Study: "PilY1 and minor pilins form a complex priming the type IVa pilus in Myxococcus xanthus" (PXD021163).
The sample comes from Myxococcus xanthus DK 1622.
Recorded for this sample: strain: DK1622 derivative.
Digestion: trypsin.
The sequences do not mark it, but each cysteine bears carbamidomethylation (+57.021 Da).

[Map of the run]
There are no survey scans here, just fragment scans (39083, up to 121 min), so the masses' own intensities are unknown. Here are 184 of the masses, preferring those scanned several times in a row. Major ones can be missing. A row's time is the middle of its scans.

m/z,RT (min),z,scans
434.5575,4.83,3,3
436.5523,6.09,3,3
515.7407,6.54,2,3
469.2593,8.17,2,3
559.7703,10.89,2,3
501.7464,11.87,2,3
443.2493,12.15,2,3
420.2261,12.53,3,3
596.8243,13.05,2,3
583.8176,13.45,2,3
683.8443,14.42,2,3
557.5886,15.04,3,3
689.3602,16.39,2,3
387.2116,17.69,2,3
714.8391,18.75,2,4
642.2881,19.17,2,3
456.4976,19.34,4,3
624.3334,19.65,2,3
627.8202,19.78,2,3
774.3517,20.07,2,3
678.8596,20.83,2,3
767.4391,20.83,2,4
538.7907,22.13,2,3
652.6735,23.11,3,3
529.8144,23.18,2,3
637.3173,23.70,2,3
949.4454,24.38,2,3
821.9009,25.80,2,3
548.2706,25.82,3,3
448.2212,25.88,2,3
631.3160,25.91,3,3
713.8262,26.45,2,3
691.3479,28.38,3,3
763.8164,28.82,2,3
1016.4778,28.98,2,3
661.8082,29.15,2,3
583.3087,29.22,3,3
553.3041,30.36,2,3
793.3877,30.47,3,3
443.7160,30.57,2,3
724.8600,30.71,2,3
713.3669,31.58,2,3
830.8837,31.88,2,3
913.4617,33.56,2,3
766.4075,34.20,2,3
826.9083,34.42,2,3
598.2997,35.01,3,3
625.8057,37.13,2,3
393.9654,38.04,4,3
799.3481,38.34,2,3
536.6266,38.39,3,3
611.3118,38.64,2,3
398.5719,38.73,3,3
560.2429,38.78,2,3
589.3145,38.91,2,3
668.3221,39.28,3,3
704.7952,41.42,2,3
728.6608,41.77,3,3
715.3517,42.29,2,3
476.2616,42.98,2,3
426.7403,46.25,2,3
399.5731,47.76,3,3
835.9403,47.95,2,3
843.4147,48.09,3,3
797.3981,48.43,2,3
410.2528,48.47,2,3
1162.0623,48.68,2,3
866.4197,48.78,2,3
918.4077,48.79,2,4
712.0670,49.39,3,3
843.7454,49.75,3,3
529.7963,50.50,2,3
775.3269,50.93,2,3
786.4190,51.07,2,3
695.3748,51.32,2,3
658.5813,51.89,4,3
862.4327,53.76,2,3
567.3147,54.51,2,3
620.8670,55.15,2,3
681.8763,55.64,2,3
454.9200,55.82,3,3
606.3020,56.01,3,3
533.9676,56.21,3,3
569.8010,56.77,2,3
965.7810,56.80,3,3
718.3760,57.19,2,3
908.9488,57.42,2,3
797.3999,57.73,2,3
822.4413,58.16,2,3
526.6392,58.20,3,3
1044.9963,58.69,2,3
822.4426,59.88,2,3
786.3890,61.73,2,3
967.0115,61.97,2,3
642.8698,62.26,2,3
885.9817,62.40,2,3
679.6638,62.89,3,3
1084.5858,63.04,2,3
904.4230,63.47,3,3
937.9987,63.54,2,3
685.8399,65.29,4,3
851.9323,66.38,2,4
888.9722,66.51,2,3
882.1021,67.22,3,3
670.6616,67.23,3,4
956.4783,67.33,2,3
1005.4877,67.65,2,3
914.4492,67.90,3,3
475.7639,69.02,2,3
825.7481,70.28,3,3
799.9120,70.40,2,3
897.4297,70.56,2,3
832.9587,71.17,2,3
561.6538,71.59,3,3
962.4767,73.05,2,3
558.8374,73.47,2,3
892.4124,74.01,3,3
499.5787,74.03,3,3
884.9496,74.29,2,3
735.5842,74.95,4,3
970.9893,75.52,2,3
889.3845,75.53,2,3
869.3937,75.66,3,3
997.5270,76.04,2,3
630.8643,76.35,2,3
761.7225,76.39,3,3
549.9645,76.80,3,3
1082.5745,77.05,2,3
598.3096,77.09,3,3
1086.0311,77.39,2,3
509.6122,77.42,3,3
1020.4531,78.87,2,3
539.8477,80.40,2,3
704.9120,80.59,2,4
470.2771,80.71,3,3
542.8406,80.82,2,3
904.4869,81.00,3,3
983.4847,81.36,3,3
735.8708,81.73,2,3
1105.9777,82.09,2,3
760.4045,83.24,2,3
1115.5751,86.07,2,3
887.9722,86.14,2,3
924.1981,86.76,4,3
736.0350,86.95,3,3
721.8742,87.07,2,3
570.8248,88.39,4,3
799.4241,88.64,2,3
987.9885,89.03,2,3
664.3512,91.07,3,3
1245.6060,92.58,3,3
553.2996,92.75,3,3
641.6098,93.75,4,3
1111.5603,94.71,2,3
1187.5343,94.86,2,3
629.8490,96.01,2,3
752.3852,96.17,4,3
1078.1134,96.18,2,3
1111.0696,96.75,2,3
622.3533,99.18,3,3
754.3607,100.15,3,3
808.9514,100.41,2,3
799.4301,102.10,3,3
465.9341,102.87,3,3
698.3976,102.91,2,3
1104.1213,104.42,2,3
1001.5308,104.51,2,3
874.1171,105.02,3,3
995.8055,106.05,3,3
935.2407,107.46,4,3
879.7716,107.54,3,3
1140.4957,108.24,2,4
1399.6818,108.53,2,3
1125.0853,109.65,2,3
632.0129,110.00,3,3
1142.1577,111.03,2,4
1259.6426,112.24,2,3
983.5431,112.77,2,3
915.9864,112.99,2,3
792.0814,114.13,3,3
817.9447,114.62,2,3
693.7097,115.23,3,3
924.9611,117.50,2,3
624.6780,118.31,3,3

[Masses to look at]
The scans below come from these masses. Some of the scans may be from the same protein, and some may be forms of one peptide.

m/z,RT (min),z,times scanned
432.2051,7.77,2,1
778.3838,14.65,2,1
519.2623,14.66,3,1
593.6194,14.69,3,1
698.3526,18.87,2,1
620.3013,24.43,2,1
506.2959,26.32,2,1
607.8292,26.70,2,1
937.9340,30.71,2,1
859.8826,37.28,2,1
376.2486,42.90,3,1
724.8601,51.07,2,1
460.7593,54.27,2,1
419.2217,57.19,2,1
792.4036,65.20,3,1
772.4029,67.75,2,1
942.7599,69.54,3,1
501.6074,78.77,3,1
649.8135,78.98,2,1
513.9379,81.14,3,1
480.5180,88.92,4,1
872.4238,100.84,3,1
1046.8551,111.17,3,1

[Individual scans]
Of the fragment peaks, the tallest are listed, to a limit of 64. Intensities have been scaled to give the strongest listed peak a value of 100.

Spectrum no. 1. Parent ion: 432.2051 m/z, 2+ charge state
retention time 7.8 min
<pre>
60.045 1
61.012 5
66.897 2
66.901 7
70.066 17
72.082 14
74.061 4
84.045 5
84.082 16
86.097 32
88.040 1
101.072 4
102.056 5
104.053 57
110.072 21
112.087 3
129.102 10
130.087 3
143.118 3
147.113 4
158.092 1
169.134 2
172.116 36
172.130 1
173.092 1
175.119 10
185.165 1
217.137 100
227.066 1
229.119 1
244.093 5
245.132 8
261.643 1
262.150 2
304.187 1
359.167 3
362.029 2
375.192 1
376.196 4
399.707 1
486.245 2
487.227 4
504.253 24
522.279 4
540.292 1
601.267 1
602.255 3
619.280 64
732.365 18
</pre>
Peaks accounted for:
mz,ion
60.045,immonium S
84.045,immonium Q-NH3
86.097,immonium L/I
88.040,immonium D
101.072,immonium Q
104.053,immonium M
112.087,immonium R-NH3
158.092,y1-NH3+
175.119,y1+
217.137,a2+
229.119,int(ID)
244.093,int(DQ)
245.132,b2+
262.150,y2+
359.167,y3-NH3+
376.196,y3+
486.245,y4-H2O+
487.227,y4-NH3+
504.253,y4+
601.267,y5-H2O+
602.255,b5+
619.280,y5+
732.365,y6+
Proposed peptide: MIDQNSR
Assignment confidence: near certain, 99%
From: FHA domain protein (MXAN_3104, Q1D7R6)

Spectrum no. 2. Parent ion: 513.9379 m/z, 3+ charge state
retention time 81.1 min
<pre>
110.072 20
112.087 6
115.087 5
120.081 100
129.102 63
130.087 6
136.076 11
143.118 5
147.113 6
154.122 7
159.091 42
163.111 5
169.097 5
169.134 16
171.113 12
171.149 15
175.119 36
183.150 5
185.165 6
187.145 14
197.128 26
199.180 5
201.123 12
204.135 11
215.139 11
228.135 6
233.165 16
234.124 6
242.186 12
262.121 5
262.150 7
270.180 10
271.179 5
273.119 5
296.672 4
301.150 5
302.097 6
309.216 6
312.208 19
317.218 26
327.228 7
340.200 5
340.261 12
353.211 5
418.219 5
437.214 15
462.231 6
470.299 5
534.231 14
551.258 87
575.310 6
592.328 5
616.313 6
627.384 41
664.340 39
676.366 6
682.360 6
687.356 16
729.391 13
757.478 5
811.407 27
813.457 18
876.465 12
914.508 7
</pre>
Peaks accounted for:
mz,ion
112.087,immonium R-NH3
120.081,immonium F
169.134,b3-H2O++
242.186,b2+
273.119,y2-NH3+
418.219,int(NFR)
437.214,y3+
470.299,b4+
534.231,y4-NH3+
551.258,y4+
664.340,y5+
729.391,b6+
811.407,y6+
876.465,b7+
Proposed peptide: LKLDMQFINFRD
Assignment confidence: near certain, 99%
From: Nucleotide-binding protein MXAN_1478 (MXAN_1478, Q1DC88)

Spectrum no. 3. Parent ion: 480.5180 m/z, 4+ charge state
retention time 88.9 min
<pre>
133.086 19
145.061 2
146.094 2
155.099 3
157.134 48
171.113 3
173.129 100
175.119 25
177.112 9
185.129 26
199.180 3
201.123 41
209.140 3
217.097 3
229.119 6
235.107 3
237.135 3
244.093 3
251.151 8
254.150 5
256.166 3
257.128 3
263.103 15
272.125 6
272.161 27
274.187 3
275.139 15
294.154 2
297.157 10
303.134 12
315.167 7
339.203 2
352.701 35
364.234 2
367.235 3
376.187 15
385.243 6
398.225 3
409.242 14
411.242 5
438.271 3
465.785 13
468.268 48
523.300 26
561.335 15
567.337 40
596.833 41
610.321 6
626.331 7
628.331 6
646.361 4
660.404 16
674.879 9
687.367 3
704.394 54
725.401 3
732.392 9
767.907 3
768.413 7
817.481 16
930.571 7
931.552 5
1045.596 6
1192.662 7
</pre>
Peaks accounted for: nothing assigned
Proposed peptide: no confident match

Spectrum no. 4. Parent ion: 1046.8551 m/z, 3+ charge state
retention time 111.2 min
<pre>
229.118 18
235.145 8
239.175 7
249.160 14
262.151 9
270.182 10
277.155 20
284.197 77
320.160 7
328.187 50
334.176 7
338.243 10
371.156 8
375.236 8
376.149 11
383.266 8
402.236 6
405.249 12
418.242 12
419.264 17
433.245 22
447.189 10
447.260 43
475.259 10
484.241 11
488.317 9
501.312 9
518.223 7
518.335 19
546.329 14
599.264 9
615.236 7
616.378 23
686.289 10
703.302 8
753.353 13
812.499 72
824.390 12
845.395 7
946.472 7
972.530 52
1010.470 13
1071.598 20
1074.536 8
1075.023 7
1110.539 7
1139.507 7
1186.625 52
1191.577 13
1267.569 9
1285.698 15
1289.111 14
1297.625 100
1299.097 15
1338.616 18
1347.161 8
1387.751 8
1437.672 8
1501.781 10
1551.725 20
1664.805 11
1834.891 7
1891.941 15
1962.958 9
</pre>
Peaks accounted for: nothing assigned
Proposed peptide: not identified

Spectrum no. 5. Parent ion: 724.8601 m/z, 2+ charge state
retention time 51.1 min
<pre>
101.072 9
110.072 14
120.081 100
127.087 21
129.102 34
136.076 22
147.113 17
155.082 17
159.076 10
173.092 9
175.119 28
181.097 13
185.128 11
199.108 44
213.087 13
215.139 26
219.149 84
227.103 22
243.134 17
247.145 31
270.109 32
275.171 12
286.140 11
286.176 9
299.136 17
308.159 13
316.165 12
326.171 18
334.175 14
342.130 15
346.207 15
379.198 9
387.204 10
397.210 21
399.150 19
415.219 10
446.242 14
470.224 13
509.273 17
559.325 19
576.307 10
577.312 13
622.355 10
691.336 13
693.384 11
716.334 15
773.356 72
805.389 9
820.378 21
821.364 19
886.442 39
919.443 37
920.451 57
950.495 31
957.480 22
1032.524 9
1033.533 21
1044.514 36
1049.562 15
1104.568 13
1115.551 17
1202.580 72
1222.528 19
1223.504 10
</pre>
Peaks accounted for:
mz,ion
120.081,immonium F
136.076,immonium Y
175.119,y1+
219.149,a2+
247.145,b2+
316.165,b3-H2O+
334.175,b3+
387.204,b4-H2O+
716.334,y6+
773.356,y7+
886.442,y8+
957.480,y9+
1044.514,y10+
1115.551,y11+
1202.580,y12+
Proposed peptide: FVSASAIGYYGGTR
Assignment confidence: near certain, 99%
From: NAD dependent epimerase/dehydratase family protein (MXAN_0892, Q1DDX0)
Further peaks fit a co-eluting peptide: ELTAIVEDSTAAAR (2+), giving b2+ 243.134, b4+ 415.219, y6+ 576.307, y7+ 691.336, y8+ 820.378, y9+ 919.443

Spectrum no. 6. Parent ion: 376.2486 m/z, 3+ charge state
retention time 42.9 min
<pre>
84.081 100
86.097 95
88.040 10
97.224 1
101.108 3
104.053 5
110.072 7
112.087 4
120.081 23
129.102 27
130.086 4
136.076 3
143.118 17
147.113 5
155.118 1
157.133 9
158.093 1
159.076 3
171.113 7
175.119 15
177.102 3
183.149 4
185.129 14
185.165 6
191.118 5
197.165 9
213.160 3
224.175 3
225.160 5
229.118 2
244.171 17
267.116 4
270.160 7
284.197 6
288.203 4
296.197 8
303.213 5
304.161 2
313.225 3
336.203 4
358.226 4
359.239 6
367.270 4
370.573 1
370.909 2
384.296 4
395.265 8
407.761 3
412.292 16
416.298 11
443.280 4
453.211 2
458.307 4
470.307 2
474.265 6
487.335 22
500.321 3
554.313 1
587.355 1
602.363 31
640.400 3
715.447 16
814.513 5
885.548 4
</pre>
Peaks accounted for:
mz,ion
84.081,immonium K-NH3
86.097,immonium L/I
88.040,immonium D
101.108,a1+
112.087,immonium R-NH3
129.102,y1-H2O+
130.086,y1-NH3+
143.118,int(AV-CO)
147.113,y1+
157.133,int(LA-CO)
171.113,int(AV)
185.129,int(LA)
185.165,int(VL-CO)
213.160,int(VL)
224.175,b2-H2O+
225.160,b2-NH3+
229.118,int(LD)
244.171,y4++
284.197,int(LAV)
296.197,b3-NH3+
303.213,y2+
313.225,b3+
358.226,y6++
370.573,precursor-NH3+++
370.909,precursor-NH3+++ isotope
384.296,a4+
395.265,b4-NH3+
407.761,y7++
412.292,b4+
416.298,y3+
443.280,y8++
470.307,y4-NH3+
487.335,y4+
602.363,y5+
640.400,b6+
715.447,y6+
814.513,y7+
885.548,y8+
Proposed peptide: KLAVLDALRK
Assignment confidence: near certain, 99%
From: PilN (pilN, Q306N5)

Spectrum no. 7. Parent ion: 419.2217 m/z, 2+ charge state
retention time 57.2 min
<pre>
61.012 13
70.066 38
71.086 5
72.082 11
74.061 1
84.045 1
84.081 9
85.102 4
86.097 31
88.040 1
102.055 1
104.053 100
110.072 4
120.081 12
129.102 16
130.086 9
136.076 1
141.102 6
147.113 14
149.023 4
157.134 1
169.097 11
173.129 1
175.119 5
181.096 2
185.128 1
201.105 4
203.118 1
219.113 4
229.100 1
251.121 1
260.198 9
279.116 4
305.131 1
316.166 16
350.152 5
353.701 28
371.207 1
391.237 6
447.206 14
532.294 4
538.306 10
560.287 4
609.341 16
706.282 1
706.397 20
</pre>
Peaks accounted for:
mz,ion
70.066,immonium P
84.081,immonium K-NH3
86.097,immonium L/I
104.053,immonium M
120.081,immonium F
129.102,y1-H2O+
130.086,y1-NH3+
141.102,int(PA-CO)
147.113,y1+
169.097,int(PA)
201.105,a2+
219.113,int(AF)
229.100,b2+
251.121,int(FM-CO)
260.198,y2+
279.116,int(FM)
316.166,int(PAF)
350.152,int(AFM)
353.701,y6++
391.237,y3+
447.206,b4+
538.306,y4+
560.287,int(PAFML)
609.341,y5+
706.397,y6+
Proposed peptide: MPAFMLK
Assignment confidence: near certain, 99%
From: NAD dependent epimerase/dehydratase family protein (MXAN_0892, Q1DDX0)

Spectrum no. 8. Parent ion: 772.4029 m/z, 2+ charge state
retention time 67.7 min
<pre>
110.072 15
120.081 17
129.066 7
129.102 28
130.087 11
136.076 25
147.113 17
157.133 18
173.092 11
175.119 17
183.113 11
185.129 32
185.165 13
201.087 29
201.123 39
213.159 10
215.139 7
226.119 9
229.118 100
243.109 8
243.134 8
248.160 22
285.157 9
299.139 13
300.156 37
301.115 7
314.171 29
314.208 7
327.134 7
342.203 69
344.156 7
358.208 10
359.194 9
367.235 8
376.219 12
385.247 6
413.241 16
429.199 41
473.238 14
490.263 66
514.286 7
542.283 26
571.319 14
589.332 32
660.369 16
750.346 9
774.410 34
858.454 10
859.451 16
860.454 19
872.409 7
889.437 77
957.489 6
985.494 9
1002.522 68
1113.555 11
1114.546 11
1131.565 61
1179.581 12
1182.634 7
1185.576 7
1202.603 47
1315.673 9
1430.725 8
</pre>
Peaks accounted for:
mz,ion
129.102,y1-H2O+
130.087,y1-NH3+
147.113,y1+
157.133,int(LA-CO)
173.092,int(AE-CO)
185.129,int(LA)
201.087,int(AE)
201.123,a2+
215.139,int(EL-CO)
229.118,b2+
243.109,int(NQ)
243.134,int(EL)
248.160,y2+
285.157,int(NAV)
300.156,int(DLA)
301.115,int(DNA)
314.171,int(LAE)
314.208,a3+
342.203,b3+
344.156,int(NQT)
358.208,y3-H2O+
359.194,y3-NH3+
376.219,y3+
385.247,a4+
413.241,b4+
429.199,int(DLAE)
473.238,y4-NH3+
490.263,y4+
514.286,a5+
542.283,b5+
571.319,y5-H2O+
589.332,y5+
660.369,y6+
774.410,y7+
872.409,y8-NH3+
889.437,y8+
985.494,y9-NH3+
1002.522,y9+
1113.555,y10-H2O+
1114.546,y10-NH3+
1131.565,y10+
1185.576,y11-NH3+
1202.603,y11+
1430.725,y13+
Proposed peptide: IDLAELDNAVNQTK
Assignment confidence: near certain, 99%
From: Nucleotide-binding protein MXAN_1478 (MXAN_1478, Q1DC88)

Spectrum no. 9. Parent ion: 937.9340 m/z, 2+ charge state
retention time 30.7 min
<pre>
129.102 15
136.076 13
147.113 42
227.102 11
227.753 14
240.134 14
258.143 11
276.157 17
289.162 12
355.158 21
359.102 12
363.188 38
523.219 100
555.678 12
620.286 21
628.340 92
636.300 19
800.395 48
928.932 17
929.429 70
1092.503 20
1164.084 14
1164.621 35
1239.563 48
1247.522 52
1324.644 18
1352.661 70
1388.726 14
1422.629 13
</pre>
Peaks accounted for:
mz,ion
129.102,y1-H2O+
136.076,immonium Y
147.113,y1+
258.143,y2-H2O+
276.157,y2+
363.188,y3+
523.219,y4+
620.286,b10++
628.340,b5+
636.300,y5+
800.395,b7+
928.932,precursor-H2O++
929.429,b8+
1092.503,b9+
1239.563,b10+
1247.522,y10+
1352.661,b11+
Proposed peptide: RKVEDGDEYFICSEK
Assignment confidence: near certain, 99%
From: FHA domain protein (MXAN_3104, Q1D7R6)

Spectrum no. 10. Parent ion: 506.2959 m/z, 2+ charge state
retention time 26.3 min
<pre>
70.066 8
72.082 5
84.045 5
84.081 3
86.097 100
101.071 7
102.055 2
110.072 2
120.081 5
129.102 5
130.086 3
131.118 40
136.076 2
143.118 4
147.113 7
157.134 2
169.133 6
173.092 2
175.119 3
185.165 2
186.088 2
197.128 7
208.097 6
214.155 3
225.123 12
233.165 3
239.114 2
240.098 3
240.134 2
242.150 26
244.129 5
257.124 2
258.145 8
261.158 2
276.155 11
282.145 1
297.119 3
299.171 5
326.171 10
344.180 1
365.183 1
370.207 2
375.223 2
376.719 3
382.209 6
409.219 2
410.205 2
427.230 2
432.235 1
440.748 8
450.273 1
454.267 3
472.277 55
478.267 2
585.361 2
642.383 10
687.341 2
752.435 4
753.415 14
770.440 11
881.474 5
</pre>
Peaks accounted for:
mz,ion
70.066,immonium P
72.082,immonium V
84.045,immonium E-H2O
84.081,immonium K-NH3
86.097,immonium L/I
101.071,immonium Q
102.055,immonium E
129.102,y1-H2O+
130.086,y1-NH3+
147.113,y1+
169.133,int(PV-CO)
186.088,int(QG)
197.128,int(PV)
214.155,a2+
225.123,b2-NH3+
242.150,b2+
257.124,int(QQ)
258.145,y2-H2O+
276.155,y2+
299.171,int(QGI)
326.171,int(PVE)
370.207,b3+
375.223,y3+
376.719,y7-H2O++
409.219,b4-H2O+
410.205,b4-NH3+
427.230,b4+
440.748,y8-H2O++
454.267,y4-H2O+
472.277,y4+
585.361,y5+
642.383,y6+
752.435,y7-H2O+
753.415,y7-NH3+
770.440,y7+
881.474,y8-NH3+
Proposed peptide: LQQGIPVEK
Assignment confidence: near certain, 99%
From: Nucleotide-binding protein MXAN_1478 (MXAN_1478, Q1DC88)

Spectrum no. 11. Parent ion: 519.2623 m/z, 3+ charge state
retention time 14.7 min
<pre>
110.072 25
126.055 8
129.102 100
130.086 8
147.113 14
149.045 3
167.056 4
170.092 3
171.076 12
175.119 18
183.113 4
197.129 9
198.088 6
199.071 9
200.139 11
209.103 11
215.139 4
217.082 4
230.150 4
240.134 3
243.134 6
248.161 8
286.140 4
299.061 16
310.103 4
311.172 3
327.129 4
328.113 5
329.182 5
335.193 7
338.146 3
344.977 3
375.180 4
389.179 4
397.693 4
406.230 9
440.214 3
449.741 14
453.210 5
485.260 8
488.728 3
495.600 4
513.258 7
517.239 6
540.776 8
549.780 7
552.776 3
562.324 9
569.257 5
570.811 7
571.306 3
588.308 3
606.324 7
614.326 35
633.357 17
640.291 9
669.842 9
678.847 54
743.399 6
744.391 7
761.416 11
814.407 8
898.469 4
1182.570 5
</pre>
Peaks accounted for:
mz,ion
110.072,immonium H
129.102,y1-H2O+
130.086,y1-NH3+
147.113,y1+
198.088,b2-H2O+
199.071,b2-NH3+
230.150,y2-H2O+
248.161,y2+
327.129,b3-H2O+
328.113,b3-NH3+
335.193,y3+
338.146,int(EAH)
389.179,b7-H2O++
406.230,y4+
440.214,b4-H2O+
449.741,y9++
453.210,b8-H2O++
485.260,y10++
488.728,b9-H2O++
513.258,precursor-H2O+++
517.239,b10-H2O++
540.776,y11-H2O++
549.780,y11++
562.324,y6+
569.257,b5-H2O+
606.324,y12++
633.357,y7+
640.291,b6-H2O+
743.399,y8-H2O+
744.391,y8-NH3+
761.416,y8+
898.469,y9+
Proposed peptide: QSELEAHQAGVASTK
Assignment confidence: near certain, 99%
From: PilN (pilN, Q306N5)

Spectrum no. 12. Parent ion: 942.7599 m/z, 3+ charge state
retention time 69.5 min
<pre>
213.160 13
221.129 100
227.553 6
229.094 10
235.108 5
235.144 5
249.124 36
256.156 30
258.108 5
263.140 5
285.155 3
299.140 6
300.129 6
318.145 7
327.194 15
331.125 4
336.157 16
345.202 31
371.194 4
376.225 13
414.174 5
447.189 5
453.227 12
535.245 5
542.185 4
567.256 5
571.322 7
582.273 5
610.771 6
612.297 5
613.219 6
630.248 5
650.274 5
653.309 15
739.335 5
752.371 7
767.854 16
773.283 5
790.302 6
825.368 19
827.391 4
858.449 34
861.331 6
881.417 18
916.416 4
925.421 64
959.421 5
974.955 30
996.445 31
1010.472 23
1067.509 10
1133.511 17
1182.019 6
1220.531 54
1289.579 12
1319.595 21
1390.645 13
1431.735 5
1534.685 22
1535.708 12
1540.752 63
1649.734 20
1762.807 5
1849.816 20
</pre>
Peaks accounted for:
mz,ion
221.129,a2+
229.094,int(NN)
235.108,int(FS)
249.124,b2+
285.155,int(NAV)
300.129,int(NNA)
318.145,b3-H2O+
331.125,int(SEN)
336.157,b3+
414.174,int(NNNA)
447.189,b4-H2O+
453.227,y3+
567.256,y9++
582.273,y4+
610.771,y10++
653.309,y5+
739.335,y13++
752.371,y6+
767.854,y14++
790.302,b7-NH3+
825.368,y15++
861.331,b8-NH3+
881.417,y7+
916.416,y17-H2O++
925.421,y17++
959.421,b9-H2O+
974.955,y18++
996.445,y8+
1010.472,y19++
1067.509,y20++
1133.511,y9+
1220.531,y10+
1289.579,y24++
1319.595,y11+
1390.645,y12+
1534.685,y14+
1649.734,y15+
1762.807,y16+
1849.816,y17+
Proposed peptide: TFSENNNAVSIDGSAVSHDEVAEFMR
Assignment confidence: near certain, 99%
From: PilN (pilN, Q306N5)

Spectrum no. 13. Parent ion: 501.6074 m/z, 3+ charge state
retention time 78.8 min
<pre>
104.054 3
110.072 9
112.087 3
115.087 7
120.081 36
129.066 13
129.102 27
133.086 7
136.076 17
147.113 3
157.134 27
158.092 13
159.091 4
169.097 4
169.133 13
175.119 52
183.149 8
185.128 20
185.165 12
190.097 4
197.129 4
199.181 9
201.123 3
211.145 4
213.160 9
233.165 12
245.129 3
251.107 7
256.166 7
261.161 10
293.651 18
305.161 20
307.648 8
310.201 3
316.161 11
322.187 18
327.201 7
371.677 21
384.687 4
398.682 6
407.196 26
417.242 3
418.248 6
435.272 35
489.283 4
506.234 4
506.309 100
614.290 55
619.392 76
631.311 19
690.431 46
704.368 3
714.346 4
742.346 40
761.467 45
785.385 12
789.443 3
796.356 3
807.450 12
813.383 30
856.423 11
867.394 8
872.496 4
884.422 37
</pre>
Peaks accounted for:
mz,ion
112.087,immonium R-NH3
120.081,immonium F
157.134,int(AI-CO)
158.092,y1-NH3+
175.119,y1+
185.128,int(AI)
233.165,int(LF-CO)
251.107,b4++
256.166,int(AAI)
261.161,int(LF)
305.161,y2-NH3+
307.648,b5++
310.201,y5++
322.187,y2+
327.201,int(AAIA)
371.677,b6++
398.682,b7-NH3++
407.196,b7++
418.248,y3-NH3+
435.272,y3+
489.283,y4-NH3+
506.309,y4+
614.290,b5+
619.392,y5+
690.431,y6+
742.346,b6+
761.467,y7+
785.385,a7+
796.356,b7-NH3+
813.383,b7+
856.423,a8+
867.394,b8-NH3+
872.496,y8-NH3+
884.422,b8+
Proposed peptide: NRDDLQAAIALFR
Assignment confidence: near certain, 99%
From: Nucleotide-binding protein MXAN_1478 (MXAN_1478, Q1DC88)

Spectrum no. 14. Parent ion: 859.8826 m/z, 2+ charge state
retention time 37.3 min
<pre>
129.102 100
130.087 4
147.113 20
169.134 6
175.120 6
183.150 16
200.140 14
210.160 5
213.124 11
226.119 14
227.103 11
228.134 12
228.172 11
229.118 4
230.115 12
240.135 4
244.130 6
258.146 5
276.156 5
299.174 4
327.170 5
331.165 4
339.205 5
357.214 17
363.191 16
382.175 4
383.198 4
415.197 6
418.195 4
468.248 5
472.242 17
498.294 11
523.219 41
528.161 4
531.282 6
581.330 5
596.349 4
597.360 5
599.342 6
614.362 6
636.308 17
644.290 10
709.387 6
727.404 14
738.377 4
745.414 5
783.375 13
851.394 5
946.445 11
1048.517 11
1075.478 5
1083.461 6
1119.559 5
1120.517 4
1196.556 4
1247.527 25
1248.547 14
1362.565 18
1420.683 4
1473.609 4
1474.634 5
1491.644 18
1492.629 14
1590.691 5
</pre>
Relative to scan 9, the neutral mass is about 156.10 Da lighter. Recurring here: scan 9's y1+, y2+, y3+, y4+, y5+ and y10+. Shifted by that mass: scan 9's b5+ to 472.242 (b4+ here), b7+ to 644.290 (b6+ here), b10+ to 1083.461 (b9+ here), b11+ to 1196.556 (b10+ here).
Peaks accounted for:
mz,ion
129.102,y1-H2O+
130.087,y1-NH3+
147.113,y1+
210.160,b2-H2O+
228.172,b2+
258.146,y2-H2O+
276.156,y2+
339.205,b3-H2O+
357.214,b3+
363.191,y3+
472.242,b4+
523.219,y4+
636.308,y5+
644.290,b6+
783.375,y6+
946.445,y7+
1075.478,y8+
1083.461,b9+
1196.556,b10+
1247.527,y10+
1362.565,y11+
1473.609,y12-H2O+
1590.691,y13+
Proposed peptide: KVEDGDEYFICSEK
Assignment confidence: near certain, 99%
From: FHA domain protein (MXAN_3104, Q1D7R6)

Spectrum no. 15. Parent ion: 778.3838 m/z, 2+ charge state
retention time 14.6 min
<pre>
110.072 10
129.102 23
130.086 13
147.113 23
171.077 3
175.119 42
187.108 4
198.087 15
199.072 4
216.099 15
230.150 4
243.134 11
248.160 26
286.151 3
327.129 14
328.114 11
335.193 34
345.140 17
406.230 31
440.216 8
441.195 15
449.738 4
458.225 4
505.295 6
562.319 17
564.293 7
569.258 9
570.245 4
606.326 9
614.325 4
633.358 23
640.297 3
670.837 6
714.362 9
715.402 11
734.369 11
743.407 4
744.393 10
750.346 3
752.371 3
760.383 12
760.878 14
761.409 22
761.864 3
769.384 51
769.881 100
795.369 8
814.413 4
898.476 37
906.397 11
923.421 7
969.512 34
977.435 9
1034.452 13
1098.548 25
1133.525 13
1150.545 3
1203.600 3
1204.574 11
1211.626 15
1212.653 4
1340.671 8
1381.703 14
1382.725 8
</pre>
The same neutral mass as scan 11, at another charge and at about the same time. Recurring here: that scan's y3+, y4+, y6+, y7+, y8+, y9+, y9++ and y12++.
Peaks accounted for:
mz,ion
110.072,immonium H
129.102,y1-H2O+
130.086,y1-NH3+
147.113,y1+
198.087,b2-H2O+
199.072,b2-NH3+
216.099,b2+
230.150,y2-H2O+
243.134,int(EL)
248.160,y2+
327.129,b3-H2O+
328.114,b3-NH3+
335.193,y3+
345.140,b3+
406.230,y4+
440.216,b4-H2O+
441.195,b4-NH3+
449.738,y9++
458.225,b4+
505.295,y5+
562.319,y6+
569.258,b5-H2O+
570.245,b5-NH3+
606.326,y12++
633.358,y7+
640.297,b6-H2O+
670.837,y13++
714.362,y14++
743.407,y8-H2O+
744.393,y8-NH3+
761.409,y8+
769.384,precursor-H2O++
769.881,precursor-NH3++
795.369,b7+
898.476,y9+
906.397,b8-NH3+
923.421,b8+
969.512,y10+
977.435,b9-NH3+
1034.452,b10-NH3+
1098.548,y11+
1133.525,b11-NH3+
1150.545,b11+
1204.574,b12-NH3+
1211.626,y12+
1340.671,y13+
Proposed peptide: QSELEAHQAGVASTK
Assignment confidence: very likely, 90%
From: PilN (pilN, Q306N5)

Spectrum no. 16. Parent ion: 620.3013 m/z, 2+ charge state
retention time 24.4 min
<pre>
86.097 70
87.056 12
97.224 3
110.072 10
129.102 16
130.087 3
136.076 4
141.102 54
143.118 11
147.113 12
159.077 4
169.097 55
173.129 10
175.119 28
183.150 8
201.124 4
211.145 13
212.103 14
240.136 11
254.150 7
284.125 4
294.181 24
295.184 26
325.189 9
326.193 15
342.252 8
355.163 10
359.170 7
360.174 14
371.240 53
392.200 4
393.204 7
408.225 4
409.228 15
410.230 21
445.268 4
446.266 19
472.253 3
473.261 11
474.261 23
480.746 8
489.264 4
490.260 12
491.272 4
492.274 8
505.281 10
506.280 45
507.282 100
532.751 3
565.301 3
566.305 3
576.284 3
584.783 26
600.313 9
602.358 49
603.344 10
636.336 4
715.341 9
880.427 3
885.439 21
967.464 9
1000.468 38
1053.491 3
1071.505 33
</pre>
Peaks accounted for:
mz,ion
86.097,immonium L/I
87.056,immonium N
141.102,a2+
169.097,b2+
175.119,y1+
240.136,b3+
284.125,int(PAN(+0.98))
355.163,b4+
371.240,y3+
584.783,y11++
600.313,y5+
715.341,y6+
885.439,y8+
1000.468,y9+
1053.491,y10-H2O+
1071.505,y10+
Proposed peptide: APAN(+0.98)GLDNDPVR
Assignment confidence: near certain, 99%
From: FHA domain protein (MXAN_3104, Q1D7R6)

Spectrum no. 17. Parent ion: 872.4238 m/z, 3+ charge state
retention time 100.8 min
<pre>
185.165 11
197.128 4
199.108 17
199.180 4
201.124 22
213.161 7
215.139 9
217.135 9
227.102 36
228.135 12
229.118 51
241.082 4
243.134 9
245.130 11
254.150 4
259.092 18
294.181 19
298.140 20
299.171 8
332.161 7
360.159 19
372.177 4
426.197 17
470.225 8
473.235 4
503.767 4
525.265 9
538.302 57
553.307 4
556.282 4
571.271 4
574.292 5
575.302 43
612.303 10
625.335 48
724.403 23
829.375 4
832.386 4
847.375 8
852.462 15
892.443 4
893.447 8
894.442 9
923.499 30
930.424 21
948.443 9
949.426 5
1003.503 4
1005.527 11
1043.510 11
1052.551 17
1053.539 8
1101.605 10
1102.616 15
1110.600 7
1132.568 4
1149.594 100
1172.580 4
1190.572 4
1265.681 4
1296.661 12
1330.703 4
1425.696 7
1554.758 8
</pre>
Peaks accounted for:
mz,ion
197.128,int(LT-H2O)
199.108,int(PE-CO)
201.124,a2+
215.139,int(LT)
217.135,int(ML-CO)
227.102,int(PE)
228.135,int(QV)
229.118,b2+
241.082,int(EE-H2O)
243.134,int(IE)
245.130,int(ML)
259.092,int(EE)
294.181,y2+
298.140,int(PEA)
299.171,int(AQV)
332.161,a3+
360.159,b3+
372.177,int(IEE)
426.197,int(PEAQ)
525.265,int(PEAQV)
538.302,y4+
556.282,b5-H2O+
574.292,b5+
575.302,y10++
612.303,int(PEAQVS)
625.335,y5+
724.403,y6+
829.375,b8-H2O+
852.462,y7+
923.499,y8+
930.424,b9-H2O+
948.443,b9+
1043.510,b10-H2O+
1052.551,y9+
1132.568,y10-NH3+
1149.594,y10+
1190.572,b11+
1296.661,y11+
1425.696,y12+
1554.758,y13+
Proposed peptide: VEMLTSDATIEEFPEAQVSPFFK
Assignment confidence: near certain, 99%
From: PilN (pilN, Q306N5)

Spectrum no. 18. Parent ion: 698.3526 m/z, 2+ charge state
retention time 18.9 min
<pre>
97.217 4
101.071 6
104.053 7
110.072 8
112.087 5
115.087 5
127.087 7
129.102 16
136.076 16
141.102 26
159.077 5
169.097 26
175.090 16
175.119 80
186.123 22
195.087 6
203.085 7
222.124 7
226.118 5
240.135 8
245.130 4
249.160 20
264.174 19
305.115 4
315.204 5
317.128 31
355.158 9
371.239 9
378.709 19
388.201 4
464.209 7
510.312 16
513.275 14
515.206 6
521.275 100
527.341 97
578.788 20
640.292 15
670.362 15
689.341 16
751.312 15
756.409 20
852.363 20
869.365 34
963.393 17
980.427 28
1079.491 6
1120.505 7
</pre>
Against scan 16, the neutral mass is about 156.10 Da heavier. Recurring here: that scan's b2+, b3+, b4+ and y1+. Shifted by that mass: scan 16's y3+ to 527.341 (y4+ here), y5+ to 756.409 (y6+ here).
Peaks accounted for:
mz,ion
112.087,immonium R-NH3
141.102,a2+
169.097,b2+
175.119,y1+
222.124,b3-H2O+
240.135,b3+
355.158,b4+
378.709,y6++
510.312,y4-NH3+
521.275,y9++
527.341,y4+
578.788,y10++
640.292,b7+
689.341,precursor-H2O++
756.409,y6+
869.365,b9+
Proposed peptide: APAN(+0.98)GLDNDPVRR
Assignment confidence: near certain, 99%
From: FHA domain protein (MXAN_3104, Q1D7R6)

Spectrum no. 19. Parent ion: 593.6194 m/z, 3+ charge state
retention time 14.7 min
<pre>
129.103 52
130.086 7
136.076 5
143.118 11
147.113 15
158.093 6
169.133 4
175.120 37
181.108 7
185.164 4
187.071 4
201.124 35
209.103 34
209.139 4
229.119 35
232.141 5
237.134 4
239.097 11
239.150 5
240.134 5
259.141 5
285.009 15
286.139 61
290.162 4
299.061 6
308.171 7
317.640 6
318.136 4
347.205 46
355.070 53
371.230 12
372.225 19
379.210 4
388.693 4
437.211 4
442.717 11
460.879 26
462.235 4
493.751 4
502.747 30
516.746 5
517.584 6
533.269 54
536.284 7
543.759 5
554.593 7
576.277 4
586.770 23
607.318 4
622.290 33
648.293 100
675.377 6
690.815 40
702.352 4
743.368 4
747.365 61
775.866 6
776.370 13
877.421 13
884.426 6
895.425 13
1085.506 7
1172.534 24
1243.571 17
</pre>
Peaks accounted for:
mz,ion
158.093,y1-NH3+
175.120,y1+
181.108,int(HA-CO)
187.071,int(EG)
201.124,a2+
209.103,int(HA)
209.139,int(HV-CO)
229.119,b2+
237.134,int(HV)
259.141,y2-NH3+
286.139,b3+
308.171,int(GIH)
347.205,y3+
379.210,int(GIHA)
442.717,y8++
462.235,y4+
516.746,b11++
517.584,y16+++
533.269,y5+
536.284,b5+
586.770,y12++
607.318,b6+
622.290,y13++
648.293,y6+
690.815,y14++
747.365,y7+
775.866,y16++
877.421,b10-H2O+
884.426,y8+
895.425,b10+
1085.506,y11+
1172.534,y12+
1243.571,y13+
Proposed peptide: VEGIHASGGSHVDADATR
Assignment confidence: near certain, 99%
From: Lipoprotein (MXAN_0022, Q1DGB8)

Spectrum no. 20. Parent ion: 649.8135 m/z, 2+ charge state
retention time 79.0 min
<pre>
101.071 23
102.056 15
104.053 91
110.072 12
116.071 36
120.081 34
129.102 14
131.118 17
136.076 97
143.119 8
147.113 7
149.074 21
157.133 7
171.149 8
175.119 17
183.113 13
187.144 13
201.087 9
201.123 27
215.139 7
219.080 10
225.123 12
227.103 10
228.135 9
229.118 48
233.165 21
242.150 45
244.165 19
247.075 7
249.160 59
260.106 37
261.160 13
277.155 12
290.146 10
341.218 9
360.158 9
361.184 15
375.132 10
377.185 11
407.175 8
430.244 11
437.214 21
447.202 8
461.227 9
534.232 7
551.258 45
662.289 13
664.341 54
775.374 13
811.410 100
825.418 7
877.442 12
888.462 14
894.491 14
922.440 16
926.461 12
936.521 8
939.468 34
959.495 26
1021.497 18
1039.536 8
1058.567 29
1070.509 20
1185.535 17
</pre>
Relative to scan 2, the neutral mass is about 241.18 Da lighter. Shared peaks include that scan's y3+, y4+, y5+ and y6+. Shifted by that mass: that scan's b4+ to 229.118 (b2+ here).
Peaks accounted for:
mz,ion
101.071,immonium Q
104.053,immonium M
120.081,immonium F
201.123,a2+
229.118,b2+
290.146,y2+
360.158,b3+
375.132,int(DMQ)
407.175,int(MQF)
437.214,y3+
534.232,y4-NH3+
551.258,y4+
664.341,y5+
811.410,y6+
922.440,y7-NH3+
939.468,y7+
1070.509,y8+
1185.535,y9+
Proposed peptide: LDMQFINFRD
Assignment confidence: near certain, 99%
From: Nucleotide-binding protein MXAN_1478 (MXAN_1478, Q1DC88)

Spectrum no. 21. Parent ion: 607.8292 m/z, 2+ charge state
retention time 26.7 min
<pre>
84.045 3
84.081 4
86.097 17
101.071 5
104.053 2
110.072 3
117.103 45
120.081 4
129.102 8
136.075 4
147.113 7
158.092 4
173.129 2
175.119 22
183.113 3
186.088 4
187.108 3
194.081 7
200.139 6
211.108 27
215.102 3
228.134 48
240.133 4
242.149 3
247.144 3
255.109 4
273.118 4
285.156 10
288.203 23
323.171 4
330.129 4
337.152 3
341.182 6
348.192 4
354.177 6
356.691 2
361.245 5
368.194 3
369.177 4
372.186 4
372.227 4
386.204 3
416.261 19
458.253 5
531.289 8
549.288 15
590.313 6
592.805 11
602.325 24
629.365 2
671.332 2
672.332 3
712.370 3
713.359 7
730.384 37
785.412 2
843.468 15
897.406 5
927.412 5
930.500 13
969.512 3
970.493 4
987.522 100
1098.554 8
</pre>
Peaks accounted for:
mz,ion
84.045,immonium Q-NH3
86.097,immonium L/I
101.071,immonium Q
158.092,y1-NH3+
175.119,y1+
186.088,int(QG)
200.139,a2+
211.108,b2-NH3+
228.134,b2+
242.149,int(IQ)
255.109,int(QGS-H2O)
273.118,int(QGS)
285.156,b3+
288.203,y2+
354.177,b4-H2O+
356.691,y6-H2O++
372.186,b4+
386.204,int(QGSI)
416.261,y3+
531.289,y4+
549.288,y10-H2O++
602.325,y5+
712.370,y6-H2O+
713.359,y6-NH3+
730.384,y6+
843.468,y7+
930.500,y8+
969.512,y9-H2O+
970.493,y9-NH3+
987.522,y9+
1098.554,y10-NH3+
Proposed peptide: VQGSIQADQLR
Assignment confidence: near certain, 99%
From: Nucleotide-binding protein MXAN_1478 (MXAN_1478, Q1DC88)

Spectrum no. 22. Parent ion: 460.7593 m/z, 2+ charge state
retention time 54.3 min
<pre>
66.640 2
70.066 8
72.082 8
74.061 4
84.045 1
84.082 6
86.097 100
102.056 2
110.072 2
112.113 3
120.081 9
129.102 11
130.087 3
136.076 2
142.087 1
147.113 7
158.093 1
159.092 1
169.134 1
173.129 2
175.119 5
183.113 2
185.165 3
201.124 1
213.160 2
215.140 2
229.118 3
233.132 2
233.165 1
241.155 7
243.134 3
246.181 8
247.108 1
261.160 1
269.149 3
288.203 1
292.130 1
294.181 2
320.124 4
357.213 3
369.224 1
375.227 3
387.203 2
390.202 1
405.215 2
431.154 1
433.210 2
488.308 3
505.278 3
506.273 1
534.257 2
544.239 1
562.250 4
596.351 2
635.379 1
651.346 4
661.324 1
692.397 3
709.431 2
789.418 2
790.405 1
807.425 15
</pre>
Peaks accounted for:
mz,ion
72.082,immonium V
84.045,immonium E-H2O
84.082,immonium K-NH3
86.097,immonium L/I
102.056,immonium E
120.081,immonium F
129.102,y1-H2O+
130.087,y1-NH3+
147.113,y1+
201.124,a2+
215.140,int(LE-CO)
229.118,b2+
233.165,int(FL-CO)
243.134,int(LE)
246.181,y2+
261.160,int(FL)
320.124,int(N(+0.98)GF)
357.213,y3-H2O+
375.227,y3+
390.202,int(FLE)
405.215,a4+
433.210,b4+
488.308,y4+
635.379,y5+
692.397,y6+
789.418,y7-H2O+
790.405,y7-NH3+
807.425,y7+
Proposed peptide: LN(+0.98)GFLEVK
Assignment confidence: near certain, 99%
From: FHA domain protein (MXAN_3104, Q1D7R6)

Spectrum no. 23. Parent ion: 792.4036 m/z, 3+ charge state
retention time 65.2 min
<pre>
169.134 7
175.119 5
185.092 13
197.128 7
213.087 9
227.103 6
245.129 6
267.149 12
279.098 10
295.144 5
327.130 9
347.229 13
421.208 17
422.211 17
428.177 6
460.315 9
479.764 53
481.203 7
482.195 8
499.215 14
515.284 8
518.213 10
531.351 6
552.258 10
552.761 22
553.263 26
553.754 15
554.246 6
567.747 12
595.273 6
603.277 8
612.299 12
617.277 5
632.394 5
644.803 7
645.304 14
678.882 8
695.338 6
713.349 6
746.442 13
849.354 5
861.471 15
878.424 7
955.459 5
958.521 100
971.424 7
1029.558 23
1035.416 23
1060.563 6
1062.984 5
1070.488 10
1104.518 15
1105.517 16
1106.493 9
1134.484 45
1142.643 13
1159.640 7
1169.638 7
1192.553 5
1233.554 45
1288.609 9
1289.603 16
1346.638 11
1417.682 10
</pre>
Peaks accounted for:
mz,ion
185.092,int(PD-CO)
213.087,int(PD)
279.098,b2+
327.130,int(PDN)
347.229,y3+
428.177,int(PDNT)
460.315,y4+
479.764,y9++
499.215,int(PDNTA)
515.284,y10++
518.213,b9++
531.351,y5+
567.747,b10++
612.299,int(PDNTAI)
617.277,b11++
632.394,y6+
746.442,y7+
849.354,b7+
861.471,y8+
958.521,y9+
1029.558,y10+
1035.416,b9+
1106.493,a10+
1134.484,b10+
1142.643,y11+
1233.554,b11+
1346.638,b12+
1417.682,b13+
Proposed peptide: YDFQGTHADVVLAPDNTAITVK
Assignment confidence: near certain, 99%
From: Nucleotide-binding protein MXAN_1478 (MXAN_1478, Q1DC88)

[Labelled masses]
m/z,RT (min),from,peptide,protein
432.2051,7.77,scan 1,MIDQNSR,FHA domain protein (Q1D7R6)
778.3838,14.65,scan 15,QSELEAHQAGVASTK,pilN
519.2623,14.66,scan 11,QSELEAHQAGVASTK,pilN
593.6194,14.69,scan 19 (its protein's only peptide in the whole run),VEGIHASGGSHVDADATR,Lipoprotein (Q1DGB8) (rests on one peptide)
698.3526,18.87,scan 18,APAN(+0.98)GLDNDPVRR,FHA domain protein (Q1D7R6)
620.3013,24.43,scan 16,APAN(+0.98)GLDNDPVR,FHA domain protein (Q1D7R6)
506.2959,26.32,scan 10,LQQGIPVEK,MXAN_1478
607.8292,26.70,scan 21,VQGSIQADQLR,MXAN_1478
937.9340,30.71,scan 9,RKVEDGDEYFICSEK,FHA domain protein (Q1D7R6)
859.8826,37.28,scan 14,KVEDGDEYFICSEK,FHA domain protein (Q1D7R6)
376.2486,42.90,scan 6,KLAVLDALRK,pilN
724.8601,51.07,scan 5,FVSASAIGYYGGTR,NAD dependent epimerase/dehydratase family protein (Q1DDX0)
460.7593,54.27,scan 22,LN(+0.98)GFLEVK,FHA domain protein (Q1D7R6)
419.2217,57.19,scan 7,MPAFMLK,NAD dependent epimerase/dehydratase family protein (Q1DDX0)
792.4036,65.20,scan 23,YDFQGTHADVVLAPDNTAITVK,MXAN_1478
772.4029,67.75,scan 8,IDLAELDNAVNQTK,MXAN_1478
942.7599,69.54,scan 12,TFSENNNAVSIDGSAVSHDEVAEFMR,pilN
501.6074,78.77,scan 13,NRDDLQAAIALFR,MXAN_1478
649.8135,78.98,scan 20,LDMQFINFRD,MXAN_1478
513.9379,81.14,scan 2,LKLDMQFINFRD,MXAN_1478
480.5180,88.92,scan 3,not assigned,-
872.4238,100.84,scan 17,VEMLTSDATIEEFPEAQVSPFFK,pilN
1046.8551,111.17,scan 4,not assigned,-

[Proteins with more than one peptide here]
- Scans 1, 9, 14, 16, 18 and 22: 6 peptides of FHA domain protein (MXAN_3104, Q1D7R6). These scans cover residues 1-7, 47-54, 113-125 and 268-282 of its 288 residues.
- Scans 2, 8, 10, 13, 20, 21 and 23: 7 peptides of Nucleotide-binding protein MXAN_1478 (MXAN_1478, Q1DC88). These scans cover residues 10-23, 30-51, 98-106, 121-131, 136-148 and 154-165 of its 165 residues.
- Scans 5 and 7: 2 peptides of NAD dependent epimerase/dehydratase family protein (MXAN_0892, Q1DDX0). These scans cover residues 109-122 and 251-257 of its 299 residues.
- Scans 6, 11, 12, 15 and 17: 4 peptides of PilN (pilN, Q306N5). These scans cover residues 45-59, 85-94, 118-143 and 170-192 of its 225 residues.